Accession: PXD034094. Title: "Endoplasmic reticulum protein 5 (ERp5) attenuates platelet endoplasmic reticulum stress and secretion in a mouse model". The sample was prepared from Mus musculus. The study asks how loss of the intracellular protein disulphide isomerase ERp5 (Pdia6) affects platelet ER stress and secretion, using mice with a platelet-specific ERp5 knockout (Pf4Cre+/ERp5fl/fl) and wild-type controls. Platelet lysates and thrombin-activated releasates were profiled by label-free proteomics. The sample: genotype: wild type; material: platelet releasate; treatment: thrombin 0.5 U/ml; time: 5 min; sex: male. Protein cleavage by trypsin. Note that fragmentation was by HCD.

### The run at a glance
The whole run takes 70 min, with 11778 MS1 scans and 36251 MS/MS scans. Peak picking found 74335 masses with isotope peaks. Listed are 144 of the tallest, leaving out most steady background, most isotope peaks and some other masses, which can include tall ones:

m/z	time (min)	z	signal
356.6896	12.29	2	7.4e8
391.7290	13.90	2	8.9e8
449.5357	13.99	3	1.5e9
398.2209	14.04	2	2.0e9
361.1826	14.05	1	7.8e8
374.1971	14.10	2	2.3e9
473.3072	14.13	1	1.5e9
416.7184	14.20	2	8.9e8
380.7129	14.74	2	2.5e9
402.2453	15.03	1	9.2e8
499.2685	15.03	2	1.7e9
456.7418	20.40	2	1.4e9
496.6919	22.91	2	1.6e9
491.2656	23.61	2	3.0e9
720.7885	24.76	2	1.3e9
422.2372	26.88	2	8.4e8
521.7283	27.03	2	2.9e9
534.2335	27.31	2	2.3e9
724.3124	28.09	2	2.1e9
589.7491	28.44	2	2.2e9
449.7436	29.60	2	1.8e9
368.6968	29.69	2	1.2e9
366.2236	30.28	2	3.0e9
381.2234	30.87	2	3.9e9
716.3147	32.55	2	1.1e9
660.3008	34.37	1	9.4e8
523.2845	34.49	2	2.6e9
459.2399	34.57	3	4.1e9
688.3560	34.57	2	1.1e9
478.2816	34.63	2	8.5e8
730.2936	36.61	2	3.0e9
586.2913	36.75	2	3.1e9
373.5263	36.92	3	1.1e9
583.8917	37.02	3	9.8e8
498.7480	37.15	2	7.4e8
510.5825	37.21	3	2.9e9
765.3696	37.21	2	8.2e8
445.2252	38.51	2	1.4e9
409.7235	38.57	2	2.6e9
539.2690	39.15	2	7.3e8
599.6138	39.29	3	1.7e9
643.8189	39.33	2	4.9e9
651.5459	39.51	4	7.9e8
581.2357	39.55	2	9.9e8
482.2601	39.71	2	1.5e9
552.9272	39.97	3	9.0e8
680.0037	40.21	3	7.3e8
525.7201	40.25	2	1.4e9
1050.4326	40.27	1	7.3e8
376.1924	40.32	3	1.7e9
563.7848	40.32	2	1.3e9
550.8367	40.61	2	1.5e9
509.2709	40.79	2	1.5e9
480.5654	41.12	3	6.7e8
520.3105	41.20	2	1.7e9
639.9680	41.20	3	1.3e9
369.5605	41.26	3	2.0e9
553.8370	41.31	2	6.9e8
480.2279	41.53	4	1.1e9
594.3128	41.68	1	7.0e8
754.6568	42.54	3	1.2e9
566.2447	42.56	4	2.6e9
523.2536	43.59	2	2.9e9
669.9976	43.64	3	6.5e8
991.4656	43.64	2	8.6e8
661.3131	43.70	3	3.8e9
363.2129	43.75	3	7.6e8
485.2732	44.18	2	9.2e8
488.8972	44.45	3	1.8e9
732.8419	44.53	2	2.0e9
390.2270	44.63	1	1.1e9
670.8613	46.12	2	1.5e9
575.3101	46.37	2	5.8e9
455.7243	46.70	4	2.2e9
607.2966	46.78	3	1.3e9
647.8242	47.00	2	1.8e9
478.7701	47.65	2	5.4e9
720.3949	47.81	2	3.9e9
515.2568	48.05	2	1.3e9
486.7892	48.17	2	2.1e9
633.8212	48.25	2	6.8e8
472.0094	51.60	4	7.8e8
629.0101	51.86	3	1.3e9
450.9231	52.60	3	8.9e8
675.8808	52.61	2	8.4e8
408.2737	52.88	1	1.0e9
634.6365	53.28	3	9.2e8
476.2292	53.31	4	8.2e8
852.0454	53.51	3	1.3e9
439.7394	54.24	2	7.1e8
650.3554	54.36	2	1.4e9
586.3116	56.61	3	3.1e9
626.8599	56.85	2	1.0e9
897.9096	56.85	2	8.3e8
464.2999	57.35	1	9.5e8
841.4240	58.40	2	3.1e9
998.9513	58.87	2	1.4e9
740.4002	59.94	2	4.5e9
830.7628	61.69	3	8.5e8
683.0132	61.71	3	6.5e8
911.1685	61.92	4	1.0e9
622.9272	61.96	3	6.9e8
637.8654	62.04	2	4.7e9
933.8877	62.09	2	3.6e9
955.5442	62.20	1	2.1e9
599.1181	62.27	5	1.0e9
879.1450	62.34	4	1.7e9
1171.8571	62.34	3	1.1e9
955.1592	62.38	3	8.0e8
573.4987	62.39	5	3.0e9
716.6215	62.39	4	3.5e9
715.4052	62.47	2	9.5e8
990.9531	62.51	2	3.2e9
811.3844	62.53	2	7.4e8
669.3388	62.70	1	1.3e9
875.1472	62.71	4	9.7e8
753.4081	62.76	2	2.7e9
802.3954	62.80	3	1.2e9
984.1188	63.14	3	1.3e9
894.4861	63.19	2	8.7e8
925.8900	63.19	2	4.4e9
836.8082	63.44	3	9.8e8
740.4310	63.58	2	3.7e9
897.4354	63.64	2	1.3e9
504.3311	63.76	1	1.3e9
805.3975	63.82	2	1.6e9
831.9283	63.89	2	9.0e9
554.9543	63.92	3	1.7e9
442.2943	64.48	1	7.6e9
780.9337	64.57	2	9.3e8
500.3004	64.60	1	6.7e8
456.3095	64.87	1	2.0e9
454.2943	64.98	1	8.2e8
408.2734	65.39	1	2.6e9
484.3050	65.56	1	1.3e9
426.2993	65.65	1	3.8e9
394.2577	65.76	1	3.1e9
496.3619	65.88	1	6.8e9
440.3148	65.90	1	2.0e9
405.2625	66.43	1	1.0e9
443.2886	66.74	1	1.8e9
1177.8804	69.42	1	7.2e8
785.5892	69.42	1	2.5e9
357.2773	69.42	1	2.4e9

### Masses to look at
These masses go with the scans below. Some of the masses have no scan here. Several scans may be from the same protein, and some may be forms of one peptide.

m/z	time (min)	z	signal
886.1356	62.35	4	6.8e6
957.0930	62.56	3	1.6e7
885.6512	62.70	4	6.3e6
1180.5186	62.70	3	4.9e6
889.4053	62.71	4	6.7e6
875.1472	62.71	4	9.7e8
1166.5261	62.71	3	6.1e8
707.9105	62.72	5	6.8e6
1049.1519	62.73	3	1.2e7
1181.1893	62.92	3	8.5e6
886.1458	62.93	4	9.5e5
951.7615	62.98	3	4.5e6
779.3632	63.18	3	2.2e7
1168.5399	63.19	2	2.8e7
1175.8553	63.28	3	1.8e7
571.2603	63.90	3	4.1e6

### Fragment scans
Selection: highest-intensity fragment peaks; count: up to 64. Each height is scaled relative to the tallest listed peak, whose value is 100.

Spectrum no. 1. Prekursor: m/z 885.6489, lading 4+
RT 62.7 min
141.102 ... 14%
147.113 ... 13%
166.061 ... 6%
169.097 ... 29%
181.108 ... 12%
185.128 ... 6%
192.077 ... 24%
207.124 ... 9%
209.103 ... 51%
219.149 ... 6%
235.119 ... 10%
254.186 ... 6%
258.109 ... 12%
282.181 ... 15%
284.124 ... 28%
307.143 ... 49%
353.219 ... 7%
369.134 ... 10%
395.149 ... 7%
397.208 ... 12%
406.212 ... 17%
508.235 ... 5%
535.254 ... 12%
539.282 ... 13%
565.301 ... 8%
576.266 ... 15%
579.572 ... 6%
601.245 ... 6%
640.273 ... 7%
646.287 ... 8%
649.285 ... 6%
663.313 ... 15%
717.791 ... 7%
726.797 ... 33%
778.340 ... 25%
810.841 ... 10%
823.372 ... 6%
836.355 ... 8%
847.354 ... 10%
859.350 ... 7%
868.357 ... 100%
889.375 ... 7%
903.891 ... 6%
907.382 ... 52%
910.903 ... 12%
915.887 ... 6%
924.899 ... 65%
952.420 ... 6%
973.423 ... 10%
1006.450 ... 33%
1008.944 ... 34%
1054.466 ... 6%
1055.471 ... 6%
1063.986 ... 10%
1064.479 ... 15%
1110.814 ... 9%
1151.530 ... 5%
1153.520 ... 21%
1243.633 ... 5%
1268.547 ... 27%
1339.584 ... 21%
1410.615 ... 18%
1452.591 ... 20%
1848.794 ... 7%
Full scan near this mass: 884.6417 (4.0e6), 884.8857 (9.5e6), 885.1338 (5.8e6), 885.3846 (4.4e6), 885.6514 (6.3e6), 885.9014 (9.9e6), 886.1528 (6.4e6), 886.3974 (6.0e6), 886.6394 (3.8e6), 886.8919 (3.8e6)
Ranking: no reliable match

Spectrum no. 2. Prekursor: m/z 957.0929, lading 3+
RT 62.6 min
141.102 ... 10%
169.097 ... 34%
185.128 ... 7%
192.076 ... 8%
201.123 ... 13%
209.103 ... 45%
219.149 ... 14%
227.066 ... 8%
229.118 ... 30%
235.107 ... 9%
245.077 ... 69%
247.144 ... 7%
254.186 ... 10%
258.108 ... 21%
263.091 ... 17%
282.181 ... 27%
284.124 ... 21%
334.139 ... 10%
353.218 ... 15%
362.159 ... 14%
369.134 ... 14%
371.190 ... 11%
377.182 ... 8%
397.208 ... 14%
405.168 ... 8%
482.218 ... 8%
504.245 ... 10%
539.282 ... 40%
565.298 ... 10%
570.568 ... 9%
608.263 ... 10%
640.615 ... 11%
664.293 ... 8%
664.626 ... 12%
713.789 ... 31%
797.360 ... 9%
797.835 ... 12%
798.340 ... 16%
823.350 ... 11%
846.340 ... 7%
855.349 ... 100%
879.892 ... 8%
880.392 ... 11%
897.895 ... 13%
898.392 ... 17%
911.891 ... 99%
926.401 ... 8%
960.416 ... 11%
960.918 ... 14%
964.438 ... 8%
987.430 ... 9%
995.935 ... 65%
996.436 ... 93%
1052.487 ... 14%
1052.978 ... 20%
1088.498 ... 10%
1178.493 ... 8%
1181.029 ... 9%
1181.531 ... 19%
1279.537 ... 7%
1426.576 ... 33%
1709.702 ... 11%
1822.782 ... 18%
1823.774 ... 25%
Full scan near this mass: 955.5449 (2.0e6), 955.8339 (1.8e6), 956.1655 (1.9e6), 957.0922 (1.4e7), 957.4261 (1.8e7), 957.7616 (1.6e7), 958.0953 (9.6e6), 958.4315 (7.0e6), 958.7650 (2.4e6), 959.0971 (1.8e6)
Ranking:
#1 AHC[Carbamidomethyl]LSEVEHDTM[Oxidation]PADLPAIAADFVED, 99%
Source protein: Albumin (Alb, P07724)
Peak annotations: 263.09 (y2), 362.16 (y3), 209.10 (b2), 369.13 (b3), 482.22 (b4), 797.36 (b7), 926.40 (b8), 1178.49 (b10), 1279.54 (b11), 1426.58 (b12), 713.79 (b12^2), 797.84 (b14^2), 1709.70 (b15), 855.35 (b15^2), 1822.78 (b16), 911.89 (b16^2), 960.42 (b17^2), 995.94 (b18^2), 1052.49 (b19^2), 1181.03 (b22^2), 245.08 (y2-18), 846.34 (b15-18^2), 141.10 (int PA-28), 169.10 (int PA), 185.13 (int AI), 201.12 (int LS), 219.15 (int FV-28), 229.12 (int EV), 247.14 (int FV), 258.11 (int AAD), 282.18 (int LPA), 284.12 (int PAD), 334.14 (int ADF), 353.22 (int PAIA), 371.19 (int IAAD), 397.21 (int PADL), 539.28 (int PAIAAD), 565.30 (int PADLPA), 798.34 (b14^2 13C), 960.92 (b17^2 13C), 996.44 (b18^2 13C), 1181.53 (b22^2 13C), 1823.77 (b16 13C)

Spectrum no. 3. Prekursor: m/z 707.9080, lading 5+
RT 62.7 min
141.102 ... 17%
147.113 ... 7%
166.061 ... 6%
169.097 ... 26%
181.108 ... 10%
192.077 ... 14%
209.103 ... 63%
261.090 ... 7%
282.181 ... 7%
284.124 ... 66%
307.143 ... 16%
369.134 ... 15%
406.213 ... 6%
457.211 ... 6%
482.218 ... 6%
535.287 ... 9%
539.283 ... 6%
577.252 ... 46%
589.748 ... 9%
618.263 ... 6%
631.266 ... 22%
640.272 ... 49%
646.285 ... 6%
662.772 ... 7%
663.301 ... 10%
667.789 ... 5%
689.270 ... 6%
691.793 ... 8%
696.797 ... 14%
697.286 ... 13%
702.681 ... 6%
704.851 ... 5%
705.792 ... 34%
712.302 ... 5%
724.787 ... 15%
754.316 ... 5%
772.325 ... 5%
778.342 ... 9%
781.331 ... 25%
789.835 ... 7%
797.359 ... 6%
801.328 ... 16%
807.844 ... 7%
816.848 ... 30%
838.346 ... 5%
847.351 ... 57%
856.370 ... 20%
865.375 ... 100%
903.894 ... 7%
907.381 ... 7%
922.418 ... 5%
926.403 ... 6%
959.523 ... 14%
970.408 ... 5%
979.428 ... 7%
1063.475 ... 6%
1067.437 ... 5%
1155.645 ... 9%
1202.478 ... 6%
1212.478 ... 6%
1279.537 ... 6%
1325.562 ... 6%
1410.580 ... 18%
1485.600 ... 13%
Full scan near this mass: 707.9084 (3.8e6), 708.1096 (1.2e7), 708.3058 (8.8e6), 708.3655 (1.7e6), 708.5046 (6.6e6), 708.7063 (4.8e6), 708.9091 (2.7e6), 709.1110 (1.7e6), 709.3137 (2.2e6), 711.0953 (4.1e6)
Relative to scan 2, the neutral mass is about 666.25 Da heavier. Shared peaks include that scan's b2, b3, b4, b7, b8 and b11.
Ranking:
#1 AHC[Carbamidomethyl]LSEVEHDTMPADLPAIAADFVEDQEVC[Carbamidomethyl]K plus a calcium ion in place of two protons (+37.947 Da), site not determined, 90%
Source protein: Albumin (Alb, P07724)
Peak annotations: 147.11 (y1), 307.14 (y2), 406.21 (y3), 778.34 (y6), 907.38 (y7), 689.27 (y11^2), 724.79 (y12^2), 781.33 (y13^2), 816.85 (y14^2), 865.38 (y15^2), 979.43 (y17^2), 209.10 (b2), 369.13 (b3), 482.22 (b4), 797.36 (b7), 926.40 (b8), 589.75 (b10^2), 1279.54 (b11), 640.27 (b11^2), 1410.58 (b12), 705.79 (b12^2), 754.32 (b13^2), 789.84 (b14^2), 847.35 (b15^2), 903.89 (b16^2), 646.29 (y5-17), 772.33 (y13-18^2), 807.84 (y14-18^2), 856.37 (y15-18^2), 631.27 (b11-18^2), 838.35 (b15-18^2), 181.11 (a2), 141.10 (int PA-28), 169.10 (int PA), 282.18 (int LPA), 284.12 (int PAD)

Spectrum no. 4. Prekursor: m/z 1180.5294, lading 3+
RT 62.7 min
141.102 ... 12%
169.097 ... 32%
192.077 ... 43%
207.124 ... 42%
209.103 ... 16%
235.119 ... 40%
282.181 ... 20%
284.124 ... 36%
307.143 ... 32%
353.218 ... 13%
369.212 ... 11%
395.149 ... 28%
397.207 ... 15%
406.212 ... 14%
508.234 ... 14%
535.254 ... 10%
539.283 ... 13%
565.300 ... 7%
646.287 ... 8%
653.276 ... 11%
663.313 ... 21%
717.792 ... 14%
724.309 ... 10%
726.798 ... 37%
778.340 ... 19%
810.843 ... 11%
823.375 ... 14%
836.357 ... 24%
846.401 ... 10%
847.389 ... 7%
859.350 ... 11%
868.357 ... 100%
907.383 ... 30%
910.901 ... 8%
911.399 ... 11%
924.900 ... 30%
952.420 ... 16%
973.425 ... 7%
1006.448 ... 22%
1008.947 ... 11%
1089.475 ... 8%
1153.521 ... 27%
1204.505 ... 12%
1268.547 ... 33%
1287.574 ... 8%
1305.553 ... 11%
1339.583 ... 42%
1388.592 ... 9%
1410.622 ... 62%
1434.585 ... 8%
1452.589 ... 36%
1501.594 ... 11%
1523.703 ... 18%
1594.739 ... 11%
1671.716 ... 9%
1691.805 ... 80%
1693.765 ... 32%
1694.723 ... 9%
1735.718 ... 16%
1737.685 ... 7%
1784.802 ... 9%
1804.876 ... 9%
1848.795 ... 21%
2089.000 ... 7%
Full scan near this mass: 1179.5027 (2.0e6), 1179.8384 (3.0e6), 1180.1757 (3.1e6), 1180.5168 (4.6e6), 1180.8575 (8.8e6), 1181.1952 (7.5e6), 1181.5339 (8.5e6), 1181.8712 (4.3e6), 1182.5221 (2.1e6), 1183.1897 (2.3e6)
Compared with scan 3, this peptide measures about 4.06 Da heavier. Shared peaks include scan 3's y2, y3, y6 and y7.
Ranking:
#1 [Delta:H(2)C(2)]-AHC[Carbamidomethyl]LSEVEHDTM[Oxidation]PADLPAIAADFVEDQEVC[Carbamidomethyl]K, 80%
Source protein: Albumin (Alb, P07724), if the peptide is right
Peak annotations: 307.14 (y2), 406.21 (y3), 535.25 (y4), 663.31 (y5), 778.34 (y6), 907.38 (y7), 1006.45 (y8), 1153.52 (y9), 1268.55 (y10), 1339.58 (y11), 1410.62 (y12), 1523.70 (y13), 1594.74 (y14), 1691.81 (y15), 846.40 (y15^2), 1804.88 (y16), 235.12 (b2), 395.15 (b3), 508.23 (b4), 724.31 (b6), 823.38 (b7), 952.42 (b8), 1089.48 (b9), 1204.51 (b10), 1305.55 (b11), 653.28 (b11^2), 1452.59 (b12), 726.80 (b12^2), 810.84 (b14^2), 1735.72 (b15), 868.36 (b15^2), 1848.80 (b16), 924.90 (b16^2), 973.43 (b17^2), 1008.95 (b18^2), 646.29 (y5-17), 1388.59 (b12-64), 1434.59 (b12-18), 717.79 (b12-18^2), 1671.72 (b15-64), 859.35 (b15-18^2), 1784.80 (b16-64), 207.12 (a2), 141.10 (int PA-28), 169.10 (int PA), 282.18 (int LPA), 284.12 (int PAD), 353.22 (int PAIA), 397.21 (int PADL), 539.28 (int PAIAAD), 565.30 (int PADLPA)

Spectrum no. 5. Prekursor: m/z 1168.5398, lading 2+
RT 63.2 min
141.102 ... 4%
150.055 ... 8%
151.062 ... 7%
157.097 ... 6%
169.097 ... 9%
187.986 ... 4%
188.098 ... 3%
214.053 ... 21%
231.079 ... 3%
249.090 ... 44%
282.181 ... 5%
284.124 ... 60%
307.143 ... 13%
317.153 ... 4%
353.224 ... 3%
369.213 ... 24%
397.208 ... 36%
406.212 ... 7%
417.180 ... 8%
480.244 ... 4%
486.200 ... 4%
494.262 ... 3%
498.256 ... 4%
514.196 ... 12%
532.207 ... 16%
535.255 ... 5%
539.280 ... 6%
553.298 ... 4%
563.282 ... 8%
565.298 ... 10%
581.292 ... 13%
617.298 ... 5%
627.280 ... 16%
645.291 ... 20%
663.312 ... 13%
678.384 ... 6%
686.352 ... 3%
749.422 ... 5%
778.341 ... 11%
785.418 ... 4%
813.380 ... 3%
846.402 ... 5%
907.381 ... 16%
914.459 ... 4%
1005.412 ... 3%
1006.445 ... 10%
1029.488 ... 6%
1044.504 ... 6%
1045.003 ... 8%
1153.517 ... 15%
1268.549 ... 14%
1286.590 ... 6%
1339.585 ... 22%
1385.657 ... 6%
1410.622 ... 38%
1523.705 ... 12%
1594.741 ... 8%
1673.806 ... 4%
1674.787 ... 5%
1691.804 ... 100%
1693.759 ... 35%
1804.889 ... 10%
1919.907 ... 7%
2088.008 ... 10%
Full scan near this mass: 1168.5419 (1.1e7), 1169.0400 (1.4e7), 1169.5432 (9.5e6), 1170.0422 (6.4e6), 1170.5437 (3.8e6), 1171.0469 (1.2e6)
Relative to scan 3, this peptide measures about 1199.44 Da lighter. Shared peaks include scan 3's y2, y3, y6 and y7.
Ranking:
#1 TM[Oxidation]PADLPAIAADFVEDQEVC[Carbamidomethyl]K, 99%
Source protein: Albumin (Alb, P07724)
Peak annotations: 307.14 (y2), 406.21 (y3), 535.26 (y4), 663.31 (y5), 778.34 (y6), 907.38 (y7), 1006.45 (y8), 1153.52 (y9), 1268.55 (y10), 1339.59 (y11), 1410.62 (y12), 1523.71 (y13), 1594.74 (y14), 1691.80 (y15), 846.40 (y15^2), 1804.89 (y16), 1919.91 (y17), 2088.01 (y19), 1044.50 (y19^2), 249.09 (b2), 417.18 (b4), 532.21 (b5), 645.29 (b6), 813.38 (b8), 231.08 (b2-18), 514.20 (b5-18), 581.29 (b6-64), 627.28 (b6-18), 617.30 (a6), 141.10 (int PA-28), 169.10 (int PA), 282.18 (int LPA), 284.12 (int PAD), 397.21 (int PADL), 494.26 (int PADLP), 539.28 (int PAIAAD), 565.30 (int PADLPA), 1045.00 (y19^2 13C)

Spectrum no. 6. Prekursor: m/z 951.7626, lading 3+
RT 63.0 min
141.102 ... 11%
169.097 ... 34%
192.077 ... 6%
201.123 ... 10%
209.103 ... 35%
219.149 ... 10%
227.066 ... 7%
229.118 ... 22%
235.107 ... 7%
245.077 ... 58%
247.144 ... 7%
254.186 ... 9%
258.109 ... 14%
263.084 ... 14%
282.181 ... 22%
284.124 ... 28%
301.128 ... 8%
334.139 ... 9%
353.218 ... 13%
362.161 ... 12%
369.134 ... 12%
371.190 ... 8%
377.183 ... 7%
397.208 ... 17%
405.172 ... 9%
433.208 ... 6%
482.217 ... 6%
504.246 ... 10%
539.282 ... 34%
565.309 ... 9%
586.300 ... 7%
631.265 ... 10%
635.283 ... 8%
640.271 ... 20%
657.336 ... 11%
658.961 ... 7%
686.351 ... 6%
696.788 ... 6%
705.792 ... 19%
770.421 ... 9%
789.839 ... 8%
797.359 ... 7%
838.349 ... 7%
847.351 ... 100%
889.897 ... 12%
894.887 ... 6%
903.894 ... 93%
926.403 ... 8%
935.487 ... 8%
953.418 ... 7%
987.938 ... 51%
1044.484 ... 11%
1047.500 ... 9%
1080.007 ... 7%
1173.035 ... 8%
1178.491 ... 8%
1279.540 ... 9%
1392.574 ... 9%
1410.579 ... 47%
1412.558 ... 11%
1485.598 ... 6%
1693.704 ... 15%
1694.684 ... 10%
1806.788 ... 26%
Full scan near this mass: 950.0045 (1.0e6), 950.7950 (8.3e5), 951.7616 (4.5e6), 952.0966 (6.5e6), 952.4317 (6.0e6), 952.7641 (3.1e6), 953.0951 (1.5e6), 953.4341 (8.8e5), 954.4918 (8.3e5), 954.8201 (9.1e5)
Relative to scan 2, the neutral mass is about 15.99 Da lighter. Shared peaks include that scan's b3, b4, b7, b8, b10, b11, y2 and y3. Shifted by that mass, divided by the ion's charge: scan 2's b12 to 1410.58, b12^2 to 705.79, b14^2 to 789.84, b15 to 1693.70, b15^2 to 847.35.
Ranking:
#1 AHC[Carbamidomethyl]LSEVEHDTMPADLPAIAADFVED, 99%
Source protein: Albumin (Alb, P07724)
Peak annotations: 263.08 (y2), 362.16 (y3), 1047.50 (y10), 209.10 (b2), 369.13 (b3), 482.22 (b4), 797.36 (b7), 926.40 (b8), 1178.49 (b10), 1279.54 (b11), 640.27 (b11^2), 1410.58 (b12), 705.79 (b12^2), 789.84 (b14^2), 1693.70 (b15), 847.35 (b15^2), 1806.79 (b16), 903.89 (b16^2), 987.94 (b18^2), 1044.48 (b19^2), 1080.01 (b20^2), 1173.04 (b22^2), 245.08 (y2-18), 631.27 (b11-18^2), 1392.57 (b12-18), 696.79 (b12-18^2), 838.35 (b15-18^2), 894.89 (b16-18^2), 141.10 (int PA-28), 169.10 (int PA), 201.12 (int LS), 219.15 (int FV-28), 229.12 (int EV), 247.14 (int FV), 258.11 (int AAD), 282.18 (int LPA), 284.12 (int PAD), 334.14 (int ADF), 353.22 (int PAIA), 371.19 (int IAAD), 397.21 (int PADL), 433.21 (int ADFV), 539.28 (int PAIAAD)

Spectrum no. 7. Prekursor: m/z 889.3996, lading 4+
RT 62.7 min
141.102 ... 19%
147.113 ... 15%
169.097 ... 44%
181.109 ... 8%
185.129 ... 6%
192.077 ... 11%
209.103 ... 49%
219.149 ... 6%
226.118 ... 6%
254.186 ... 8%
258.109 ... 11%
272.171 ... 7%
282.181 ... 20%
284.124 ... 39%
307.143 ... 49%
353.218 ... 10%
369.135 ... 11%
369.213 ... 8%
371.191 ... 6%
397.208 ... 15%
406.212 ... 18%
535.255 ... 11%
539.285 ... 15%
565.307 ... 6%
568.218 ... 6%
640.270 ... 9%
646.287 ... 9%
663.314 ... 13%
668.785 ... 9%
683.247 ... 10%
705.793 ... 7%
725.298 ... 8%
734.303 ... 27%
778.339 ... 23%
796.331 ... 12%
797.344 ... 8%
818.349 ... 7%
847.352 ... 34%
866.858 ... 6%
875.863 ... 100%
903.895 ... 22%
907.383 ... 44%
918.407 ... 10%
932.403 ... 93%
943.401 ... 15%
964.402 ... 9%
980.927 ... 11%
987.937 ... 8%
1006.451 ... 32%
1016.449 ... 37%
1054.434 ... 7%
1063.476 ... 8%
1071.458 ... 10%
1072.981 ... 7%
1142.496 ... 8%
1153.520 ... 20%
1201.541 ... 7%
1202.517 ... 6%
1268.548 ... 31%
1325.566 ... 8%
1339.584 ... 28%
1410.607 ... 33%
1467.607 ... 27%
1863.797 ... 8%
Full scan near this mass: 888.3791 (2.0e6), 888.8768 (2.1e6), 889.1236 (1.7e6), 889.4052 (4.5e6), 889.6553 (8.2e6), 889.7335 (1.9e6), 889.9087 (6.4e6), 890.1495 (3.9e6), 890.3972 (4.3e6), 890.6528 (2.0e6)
Ranking:
#1 AHC[Carbamidomethyl]LSEVEH[Carbamidomethyl]DTMPADLPAIAADFVEDQEVC[Carbamidomethyl]K, 50%
#2 AHC[Carbamidomethyl]LSE[Carbamidomethyl]VEHDTMPADLPAIAADFVEDQEVC[Carbamidomethyl]K, 10%
#3 AHC[Carbamidomethyl]LSEVEHD[Carbamidomethyl]TMPADLPAIAADFVEDQEVC[Carbamidomethyl]K, 10%
#4 AHC[Carbamidomethyl]LSEVE[Carbamidomethyl]HDTMPADLPAIAADFVEDQEVC[Carbamidomethyl]K, 10%
Source protein: Albumin (Alb, P07724), if the peptide is right
Peak annotations under the best match: 147.11 (y1), 307.14 (y2), 406.21 (y3), 535.26 (y4), 663.31 (y5), 778.34 (y6), 907.38 (y7), 1006.45 (y8), 1153.52 (y9), 1268.55 (y10), 1339.58 (y11), 209.10 (b2), 369.14 (b3), 668.79 (b11^2), 1467.61 (b12), 734.30 (b12^2), 818.35 (b14^2), 875.86 (b15^2), 1863.80 (b16), 932.40 (b16^2), 980.93 (b17^2), 1016.45 (b18^2), 1072.98 (b19^2), 1201.54 (b22^2), 646.29 (y5-17), 725.30 (b12-18^2), 866.86 (b15-18^2), 181.11 (a2), 141.10 (int PA-28), 169.10 (int PA), 185.13 (int AI), 258.11 (int QE), 282.18 (int LPA), 284.12 (int PAD), 353.22 (int PAIA), 371.19 (int IAAD), 397.21 (int PADL), 539.29 (int PAIAAD)

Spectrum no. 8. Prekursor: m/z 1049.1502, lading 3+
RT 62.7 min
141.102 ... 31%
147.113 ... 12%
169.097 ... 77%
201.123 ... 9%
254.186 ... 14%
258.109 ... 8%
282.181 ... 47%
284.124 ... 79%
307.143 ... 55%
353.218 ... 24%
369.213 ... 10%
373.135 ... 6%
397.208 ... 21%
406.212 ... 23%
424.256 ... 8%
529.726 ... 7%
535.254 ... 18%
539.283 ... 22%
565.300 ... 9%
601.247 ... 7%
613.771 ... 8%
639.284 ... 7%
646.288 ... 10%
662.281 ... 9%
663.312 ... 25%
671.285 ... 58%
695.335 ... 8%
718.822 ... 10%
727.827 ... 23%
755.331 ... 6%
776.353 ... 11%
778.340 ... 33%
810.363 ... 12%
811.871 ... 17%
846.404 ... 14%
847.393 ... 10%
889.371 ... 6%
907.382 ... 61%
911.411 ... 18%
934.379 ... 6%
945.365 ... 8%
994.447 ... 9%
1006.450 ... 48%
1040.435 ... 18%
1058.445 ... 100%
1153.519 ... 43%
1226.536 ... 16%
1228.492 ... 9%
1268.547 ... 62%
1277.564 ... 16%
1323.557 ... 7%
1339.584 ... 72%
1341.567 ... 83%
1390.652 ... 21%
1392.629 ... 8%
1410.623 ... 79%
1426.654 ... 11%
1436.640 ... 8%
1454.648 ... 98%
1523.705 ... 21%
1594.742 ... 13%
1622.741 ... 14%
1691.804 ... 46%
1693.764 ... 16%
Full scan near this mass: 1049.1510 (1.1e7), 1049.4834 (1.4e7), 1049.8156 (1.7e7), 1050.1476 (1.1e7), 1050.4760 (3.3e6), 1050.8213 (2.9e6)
Compared with scan 5, this peptide measures about 809.36 Da heavier. Recurring here: scan 5's y9, y10, y11, y12, y13, y14, y15 and y15^2. Shifted by that mass: that scan's b2 to 1058.45 (b9 here), b4 to 1226.54 (b11 here), b5 to 1341.57 (b12 here), b6 to 1454.65 (b13 here), b8 to 1622.74 (b15 here).
Ranking:
#1 LSEVEHDTM[Oxidation]PADLPAIAADFVEDQEVC[Carbamidomethyl]K, 98%
Source protein: Albumin (Alb, P07724)
Peak annotations: 147.11 (y1), 307.14 (y2), 406.21 (y3), 535.25 (y4), 663.31 (y5), 778.34 (y6), 907.38 (y7), 1006.45 (y8), 1153.52 (y9), 1268.55 (y10), 1339.58 (y11), 1410.62 (y12), 1523.71 (y13), 1594.74 (y14), 1691.80 (y15), 846.40 (y15^2), 201.12 (b2), 695.34 (b6), 810.36 (b7), 911.41 (b8), 1058.45 (b9), 529.73 (b9^2), 1226.54 (b11), 613.77 (b11^2), 1341.57 (b12), 671.29 (b12^2), 1454.65 (b13), 727.83 (b13^2), 776.35 (b14^2), 1622.74 (b15), 811.87 (b15^2), 646.29 (y5-17), 889.37 (y7-18), 994.45 (b9-64), 1040.44 (b9-18), 1277.56 (b12-64), 1323.56 (b12-18), 662.28 (b12-18^2), 1390.65 (b13-64), 1436.64 (b13-18), 718.82 (b13-18^2), 1426.65 (a13), 141.10 (int PA-28), 169.10 (int PA), 258.11 (int QE), 282.18 (int LPA), 284.12 (int PAD), 353.22 (int PAIA), 373.14 (int EDQ), 397.21 (int PADL), 424.26 (int PAIAA), 539.28 (int PAIAAD), 565.30 (int PADLPA)

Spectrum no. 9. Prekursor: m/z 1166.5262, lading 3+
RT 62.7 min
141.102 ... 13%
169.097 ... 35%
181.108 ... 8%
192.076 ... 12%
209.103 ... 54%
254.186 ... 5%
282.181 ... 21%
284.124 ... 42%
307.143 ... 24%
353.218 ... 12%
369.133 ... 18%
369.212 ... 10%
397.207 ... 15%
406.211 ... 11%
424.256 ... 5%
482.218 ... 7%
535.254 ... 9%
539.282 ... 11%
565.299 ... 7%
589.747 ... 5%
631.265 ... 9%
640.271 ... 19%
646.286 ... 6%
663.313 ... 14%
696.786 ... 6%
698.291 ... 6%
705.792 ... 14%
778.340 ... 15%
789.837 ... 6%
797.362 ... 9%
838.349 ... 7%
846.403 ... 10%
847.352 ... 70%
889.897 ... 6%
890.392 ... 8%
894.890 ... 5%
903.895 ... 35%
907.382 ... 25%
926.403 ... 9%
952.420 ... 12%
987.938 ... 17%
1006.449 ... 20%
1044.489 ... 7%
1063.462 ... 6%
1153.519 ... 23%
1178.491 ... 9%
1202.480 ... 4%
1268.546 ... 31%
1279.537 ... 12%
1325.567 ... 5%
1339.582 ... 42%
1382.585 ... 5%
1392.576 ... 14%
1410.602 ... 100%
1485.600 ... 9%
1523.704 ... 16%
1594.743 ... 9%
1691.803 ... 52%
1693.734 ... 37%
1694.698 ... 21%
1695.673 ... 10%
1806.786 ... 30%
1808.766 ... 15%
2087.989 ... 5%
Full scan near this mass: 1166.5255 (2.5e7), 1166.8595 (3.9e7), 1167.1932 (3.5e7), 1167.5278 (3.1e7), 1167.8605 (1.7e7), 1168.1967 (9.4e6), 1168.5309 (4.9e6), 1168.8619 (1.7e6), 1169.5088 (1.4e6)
Compared with scan 3, the neutral mass is about 37.95 Da lighter. The peaks in common include scan 3's b12^2, b14^2, b15^2, b16^2, y2, y3, y6 and y7. Shifted by that mass, divided by the ion's charge: that scan's y15^2 to 846.40.
Ranking:
#1 AHC[Carbamidomethyl]LSEVEHDTMPADLPAIAADFVEDQEVC[Carbamidomethyl]K, 99%
Source protein: Albumin (Alb, P07724)
Peak annotations: 307.14 (y2), 406.21 (y3), 535.25 (y4), 663.31 (y5), 778.34 (y6), 907.38 (y7), 1006.45 (y8), 1153.52 (y9), 1268.55 (y10), 1339.58 (y11), 1523.70 (y13), 1594.74 (y14), 1691.80 (y15), 846.40 (y15^2), 209.10 (b2), 369.13 (b3), 482.22 (b4), 698.29 (b6), 797.36 (b7), 926.40 (b8), 1063.46 (b9), 1178.49 (b10), 589.75 (b10^2), 1279.54 (b11), 640.27 (b11^2), 705.79 (b12^2), 789.84 (b14^2), 847.35 (b15^2), 1806.79 (b16), 903.90 (b16^2), 952.42 (b17^2), 987.94 (b18^2), 1044.49 (b19^2), 646.29 (y5-17), 631.27 (b11-18^2), 1392.58 (b12-18), 696.79 (b12-18^2), 838.35 (b15-18^2), 894.89 (b16-18^2), 181.11 (a2), 141.10 (int PA-28), 169.10 (int PA), 282.18 (int LPA), 284.12 (int PAD), 353.22 (int PAIA), 397.21 (int PADL), 424.26 (int PAIAA), 539.28 (int PAIAAD), 565.30 (int PADLPA)

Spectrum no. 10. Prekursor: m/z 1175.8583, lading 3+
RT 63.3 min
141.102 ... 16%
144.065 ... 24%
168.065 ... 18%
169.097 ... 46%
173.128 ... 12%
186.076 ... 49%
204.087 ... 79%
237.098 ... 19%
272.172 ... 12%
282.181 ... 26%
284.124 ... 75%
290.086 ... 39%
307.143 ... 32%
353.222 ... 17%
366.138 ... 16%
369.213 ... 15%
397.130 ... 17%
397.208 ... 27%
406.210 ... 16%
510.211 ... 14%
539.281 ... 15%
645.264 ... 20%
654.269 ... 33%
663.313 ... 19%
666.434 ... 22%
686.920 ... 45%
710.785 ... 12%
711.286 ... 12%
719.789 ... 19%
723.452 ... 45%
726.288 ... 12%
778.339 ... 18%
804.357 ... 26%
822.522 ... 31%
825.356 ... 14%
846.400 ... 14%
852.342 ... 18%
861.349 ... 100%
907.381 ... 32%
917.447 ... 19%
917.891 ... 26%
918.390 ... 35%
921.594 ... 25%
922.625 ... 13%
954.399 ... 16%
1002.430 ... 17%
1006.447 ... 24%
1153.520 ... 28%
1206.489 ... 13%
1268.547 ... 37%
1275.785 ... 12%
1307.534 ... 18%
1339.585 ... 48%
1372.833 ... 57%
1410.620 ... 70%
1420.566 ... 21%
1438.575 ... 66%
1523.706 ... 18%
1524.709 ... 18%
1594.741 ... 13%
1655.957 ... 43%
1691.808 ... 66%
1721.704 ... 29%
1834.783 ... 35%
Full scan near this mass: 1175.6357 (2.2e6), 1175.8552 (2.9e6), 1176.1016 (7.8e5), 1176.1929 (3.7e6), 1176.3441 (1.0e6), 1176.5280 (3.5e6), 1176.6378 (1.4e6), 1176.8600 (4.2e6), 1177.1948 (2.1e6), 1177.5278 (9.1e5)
Compared with scan 9, the neutral mass is about 28.00 Da heavier. The peaks in common include scan 9's y8, y9, y10, y11, y13, y14, y15 and y15^2. Moved by the same mass: that scan's b2 to 237.10, b3 to 397.13, b4 to 510.21, b6 to 726.29, b7 to 825.36.
Ranking:
#1 [Formyl]-AHC[Carbamidomethyl]LSEVEHDTMPADLPAIAADFVEDQEVC[Carbamidomethyl]K, 60%
Source protein: Albumin (Alb, P07724), if the peptide is right
Peak annotations: 307.14 (y2), 406.21 (y3), 663.31 (y5), 778.34 (y6), 907.38 (y7), 1006.45 (y8), 1153.52 (y9), 1268.55 (y10), 1339.59 (y11), 1410.62 (y12), 1523.71 (y13), 1594.74 (y14), 1691.81 (y15), 846.40 (y15^2), 237.10 (b2), 397.13 (b3), 510.21 (b4), 726.29 (b6), 825.36 (b7), 954.40 (b8), 1206.49 (b10), 1307.53 (b11), 654.27 (b11^2), 1438.58 (b12), 719.79 (b12^2), 1721.70 (b15), 861.35 (b15^2), 1834.78 (b16), 917.89 (b16^2), 645.26 (b11-18^2), 1420.57 (b12-18), 710.79 (b12-18^2), 852.34 (b15-18^2), 141.10 (int PA-28), 169.10 (int PA), 282.18 (int LPA), 284.12 (int PAD), 397.21 (int PADL), 539.28 (int PAIAAD), 711.29 (b12-18^2 13C), 918.39 (b16^2 13C), 1524.71 (y13 13C)

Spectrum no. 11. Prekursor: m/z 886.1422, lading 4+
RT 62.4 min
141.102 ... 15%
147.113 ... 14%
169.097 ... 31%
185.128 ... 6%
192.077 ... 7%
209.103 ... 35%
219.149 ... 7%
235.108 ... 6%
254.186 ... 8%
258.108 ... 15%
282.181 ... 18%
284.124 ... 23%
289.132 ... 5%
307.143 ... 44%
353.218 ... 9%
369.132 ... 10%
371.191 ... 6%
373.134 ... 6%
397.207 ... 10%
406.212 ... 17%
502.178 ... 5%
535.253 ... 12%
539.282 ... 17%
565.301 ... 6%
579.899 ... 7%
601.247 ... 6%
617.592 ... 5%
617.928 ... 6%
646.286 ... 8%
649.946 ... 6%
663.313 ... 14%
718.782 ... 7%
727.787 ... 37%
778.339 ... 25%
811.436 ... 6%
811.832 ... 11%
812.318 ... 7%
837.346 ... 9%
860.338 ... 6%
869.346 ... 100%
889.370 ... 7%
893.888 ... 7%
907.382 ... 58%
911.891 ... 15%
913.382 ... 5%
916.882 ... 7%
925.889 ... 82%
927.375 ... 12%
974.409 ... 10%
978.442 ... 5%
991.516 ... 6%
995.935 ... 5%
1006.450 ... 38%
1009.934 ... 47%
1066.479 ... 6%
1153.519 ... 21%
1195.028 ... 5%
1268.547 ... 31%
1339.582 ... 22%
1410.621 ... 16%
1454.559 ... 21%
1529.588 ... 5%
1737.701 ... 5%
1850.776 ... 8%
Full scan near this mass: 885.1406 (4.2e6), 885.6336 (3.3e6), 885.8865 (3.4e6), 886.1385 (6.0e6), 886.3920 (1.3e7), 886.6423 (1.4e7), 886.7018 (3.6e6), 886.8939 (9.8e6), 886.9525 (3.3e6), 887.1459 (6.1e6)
Ranking:
#1 AHC[Carbamidomethyl]LS[Formyl]EVEHDTM[Oxidation]PADLPAIAADFVEDQEVC[Carbamidomethyl]K, 45%
#2 AHC[Carbamidomethyl]LSEVEHDT[Formyl]M[Oxidation]PADLPAIAADFVEDQEVC[Carbamidomethyl]K, 35%
Source protein: Albumin (Alb, P07724), if the peptide is right
Peak annotations under the best match: 147.11 (y1), 307.14 (y2), 406.21 (y3), 535.25 (y4), 663.31 (y5), 778.34 (y6), 907.38 (y7), 1006.45 (y8), 1153.52 (y9), 1268.55 (y10), 1339.58 (y11), 1410.62 (y12), 209.10 (b2), 369.13 (b3), 1454.56 (b12), 727.79 (b12^2), 811.83 (b14^2), 869.35 (b15^2), 579.90 (b15^3), 1850.78 (b16), 925.89 (b16^2), 617.59 (b16^3), 974.41 (b17^2), 649.95 (b17^3), 1009.93 (b18^2), 1066.48 (b19^2), 1195.03 (b22^2), 289.13 (y2-18), 646.29 (y5-17), 889.37 (y7-18), 718.78 (b12-18^2), 860.34 (b15-18^2), 916.88 (b16-18^2), 141.10 (int PA-28), 169.10 (int PA), 185.13 (int AI), 258.11 (int QE), 282.18 (int LPA), 284.12 (int PAD), 353.22 (int PAIA), 371.19 (int IAAD), 373.13 (int EDQ), 397.21 (int PADL), 502.18 (int EDQE), 539.28 (int PAIAAD), 565.30 (int PADLPA), 617.93 (b16^3 13C)

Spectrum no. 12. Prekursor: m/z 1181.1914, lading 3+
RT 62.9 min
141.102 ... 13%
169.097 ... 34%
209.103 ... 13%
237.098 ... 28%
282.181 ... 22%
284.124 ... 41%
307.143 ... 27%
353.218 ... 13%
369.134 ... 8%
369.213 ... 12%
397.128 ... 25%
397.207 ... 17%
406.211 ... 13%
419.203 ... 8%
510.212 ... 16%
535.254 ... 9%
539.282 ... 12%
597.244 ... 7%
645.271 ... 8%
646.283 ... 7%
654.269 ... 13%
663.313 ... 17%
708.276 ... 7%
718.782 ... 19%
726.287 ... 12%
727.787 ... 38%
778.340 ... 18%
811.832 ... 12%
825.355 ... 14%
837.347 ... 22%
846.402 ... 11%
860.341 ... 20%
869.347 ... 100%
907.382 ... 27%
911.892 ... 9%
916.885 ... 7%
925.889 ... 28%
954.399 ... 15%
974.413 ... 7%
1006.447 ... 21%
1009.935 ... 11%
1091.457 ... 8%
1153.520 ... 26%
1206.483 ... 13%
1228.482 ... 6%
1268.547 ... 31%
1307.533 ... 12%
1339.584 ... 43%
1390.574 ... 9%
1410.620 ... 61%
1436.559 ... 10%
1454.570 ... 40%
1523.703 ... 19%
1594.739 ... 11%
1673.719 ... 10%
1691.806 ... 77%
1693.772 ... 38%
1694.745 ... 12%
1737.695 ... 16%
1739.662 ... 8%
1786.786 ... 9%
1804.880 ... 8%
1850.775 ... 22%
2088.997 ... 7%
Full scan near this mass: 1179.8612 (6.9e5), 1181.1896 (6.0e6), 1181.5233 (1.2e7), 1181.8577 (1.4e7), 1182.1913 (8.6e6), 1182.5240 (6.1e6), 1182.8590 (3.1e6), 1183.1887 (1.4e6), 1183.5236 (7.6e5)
Compared with scan 9, the neutral mass is about 44.00 Da heavier. The peaks in common include that scan's y8, y9, y10, y11, y13, y14, y15 and y15^2. Moved by the same mass, divided by the ion's charge: scan 9's b12^2 to 727.79, b14^2 to 811.83, b15^2 to 869.35, b16 to 1850.78, b16^2 to 925.89.
Ranking:
#1 [Formyl]-AHC[Carbamidomethyl]LSEVEHDTM[Oxidation]PADLPAIAADFVEDQEVC[Carbamidomethyl]K, 85%
Source protein: Albumin (Alb, P07724)
Peak annotations: 307.14 (y2), 406.21 (y3), 535.25 (y4), 663.31 (y5), 778.34 (y6), 907.38 (y7), 1006.45 (y8), 1153.52 (y9), 1268.55 (y10), 1339.58 (y11), 1410.62 (y12), 1523.70 (y13), 1594.74 (y14), 1691.81 (y15), 846.40 (y15^2), 1804.88 (y16), 237.10 (b2), 397.13 (b3), 510.21 (b4), 597.24 (b5), 726.29 (b6), 825.36 (b7), 954.40 (b8), 1091.46 (b9), 1206.48 (b10), 1307.53 (b11), 654.27 (b11^2), 1454.57 (b12), 727.79 (b12^2), 811.83 (b14^2), 1737.70 (b15), 869.35 (b15^2), 1850.78 (b16), 925.89 (b16^2), 974.41 (b17^2), 1009.94 (b18^2), 646.28 (y5-17), 708.28 (b6-18), 645.27 (b11-18^2), 1390.57 (b12-64), 1436.56 (b12-18), 718.78 (b12-18^2), 860.34 (b15-18^2), 916.89 (b16-18^2), 209.10 (a2), 369.13 (a3), 141.10 (int PA-28), 169.10 (int PA), 282.18 (int LPA), 284.12 (int PAD), 353.22 (int PAIA), 397.21 (int PADL), 539.28 (int PAIAAD)

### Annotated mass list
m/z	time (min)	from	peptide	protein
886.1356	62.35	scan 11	AHC[Carbamidomethyl]LS[Formyl]EVEHDTM[Oxidation]PADLPAIAADFVEDQEVC[Carbamidomethyl]K (only a guess)	Alb, if the peptide is right
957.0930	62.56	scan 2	AHC[Carbamidomethyl]LSEVEHDTM[Oxidation]PADLPAIAADFVED	Alb
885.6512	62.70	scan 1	unknown	-
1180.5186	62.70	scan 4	[Delta:H(2)C(2)]-AHC[Carbamidomethyl]LSEVEHDTM[Oxidation]PADLPAIAADFVEDQEVC[Carbamidomethyl]K (uncertain)	Alb, if the peptide is right
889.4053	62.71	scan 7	AHC[Carbamidomethyl]LSEVEH[Carbamidomethyl]DTMPADLPAIAADFVEDQEVC[Carbamidomethyl]K (only a guess)	Alb, if the peptide is right
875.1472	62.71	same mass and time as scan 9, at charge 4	AHC[Carbamidomethyl]LSEVEHDTMPADLPAIAADFVEDQEVC[Carbamidomethyl]K	Alb
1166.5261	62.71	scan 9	AHC[Carbamidomethyl]LSEVEHDTMPADLPAIAADFVEDQEVC[Carbamidomethyl]K	Alb
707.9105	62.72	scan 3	AHC[Carbamidomethyl]LSEVEHDTMPADLPAIAADFVEDQEVC[Carbamidomethyl]K + a calcium ion in place of two protons (+37.947 Da) (site open)	Alb
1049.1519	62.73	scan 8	LSEVEHDTM[Oxidation]PADLPAIAADFVEDQEVC[Carbamidomethyl]K	Alb
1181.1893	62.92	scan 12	[Formyl]-AHC[Carbamidomethyl]LSEVEHDTM[Oxidation]PADLPAIAADFVEDQEVC[Carbamidomethyl]K	Alb
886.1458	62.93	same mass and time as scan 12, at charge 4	[Formyl]-AHC[Carbamidomethyl]LSEVEHDTM[Oxidation]PADLPAIAADFVEDQEVC[Carbamidomethyl]K	Alb
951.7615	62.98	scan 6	AHC[Carbamidomethyl]LSEVEHDTMPADLPAIAADFVED	Alb
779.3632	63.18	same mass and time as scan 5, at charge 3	TM[Oxidation]PADLPAIAADFVEDQEVC[Carbamidomethyl]K	Alb
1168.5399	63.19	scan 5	TM[Oxidation]PADLPAIAADFVEDQEVC[Carbamidomethyl]K	Alb
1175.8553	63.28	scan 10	[Formyl]-AHC[Carbamidomethyl]LSEVEHDTMPADLPAIAADFVEDQEVC[Carbamidomethyl]K (uncertain)	Alb, if the peptide is right
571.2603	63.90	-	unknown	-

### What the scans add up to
- Scans 2, 3, 5, 6, 8, 9 and 12: 4 peptides of Albumin (Alb, P07724). These scans cover residues 311-341 of its 608 residues. Scans 4, 7, 10 and 11 may belong here too.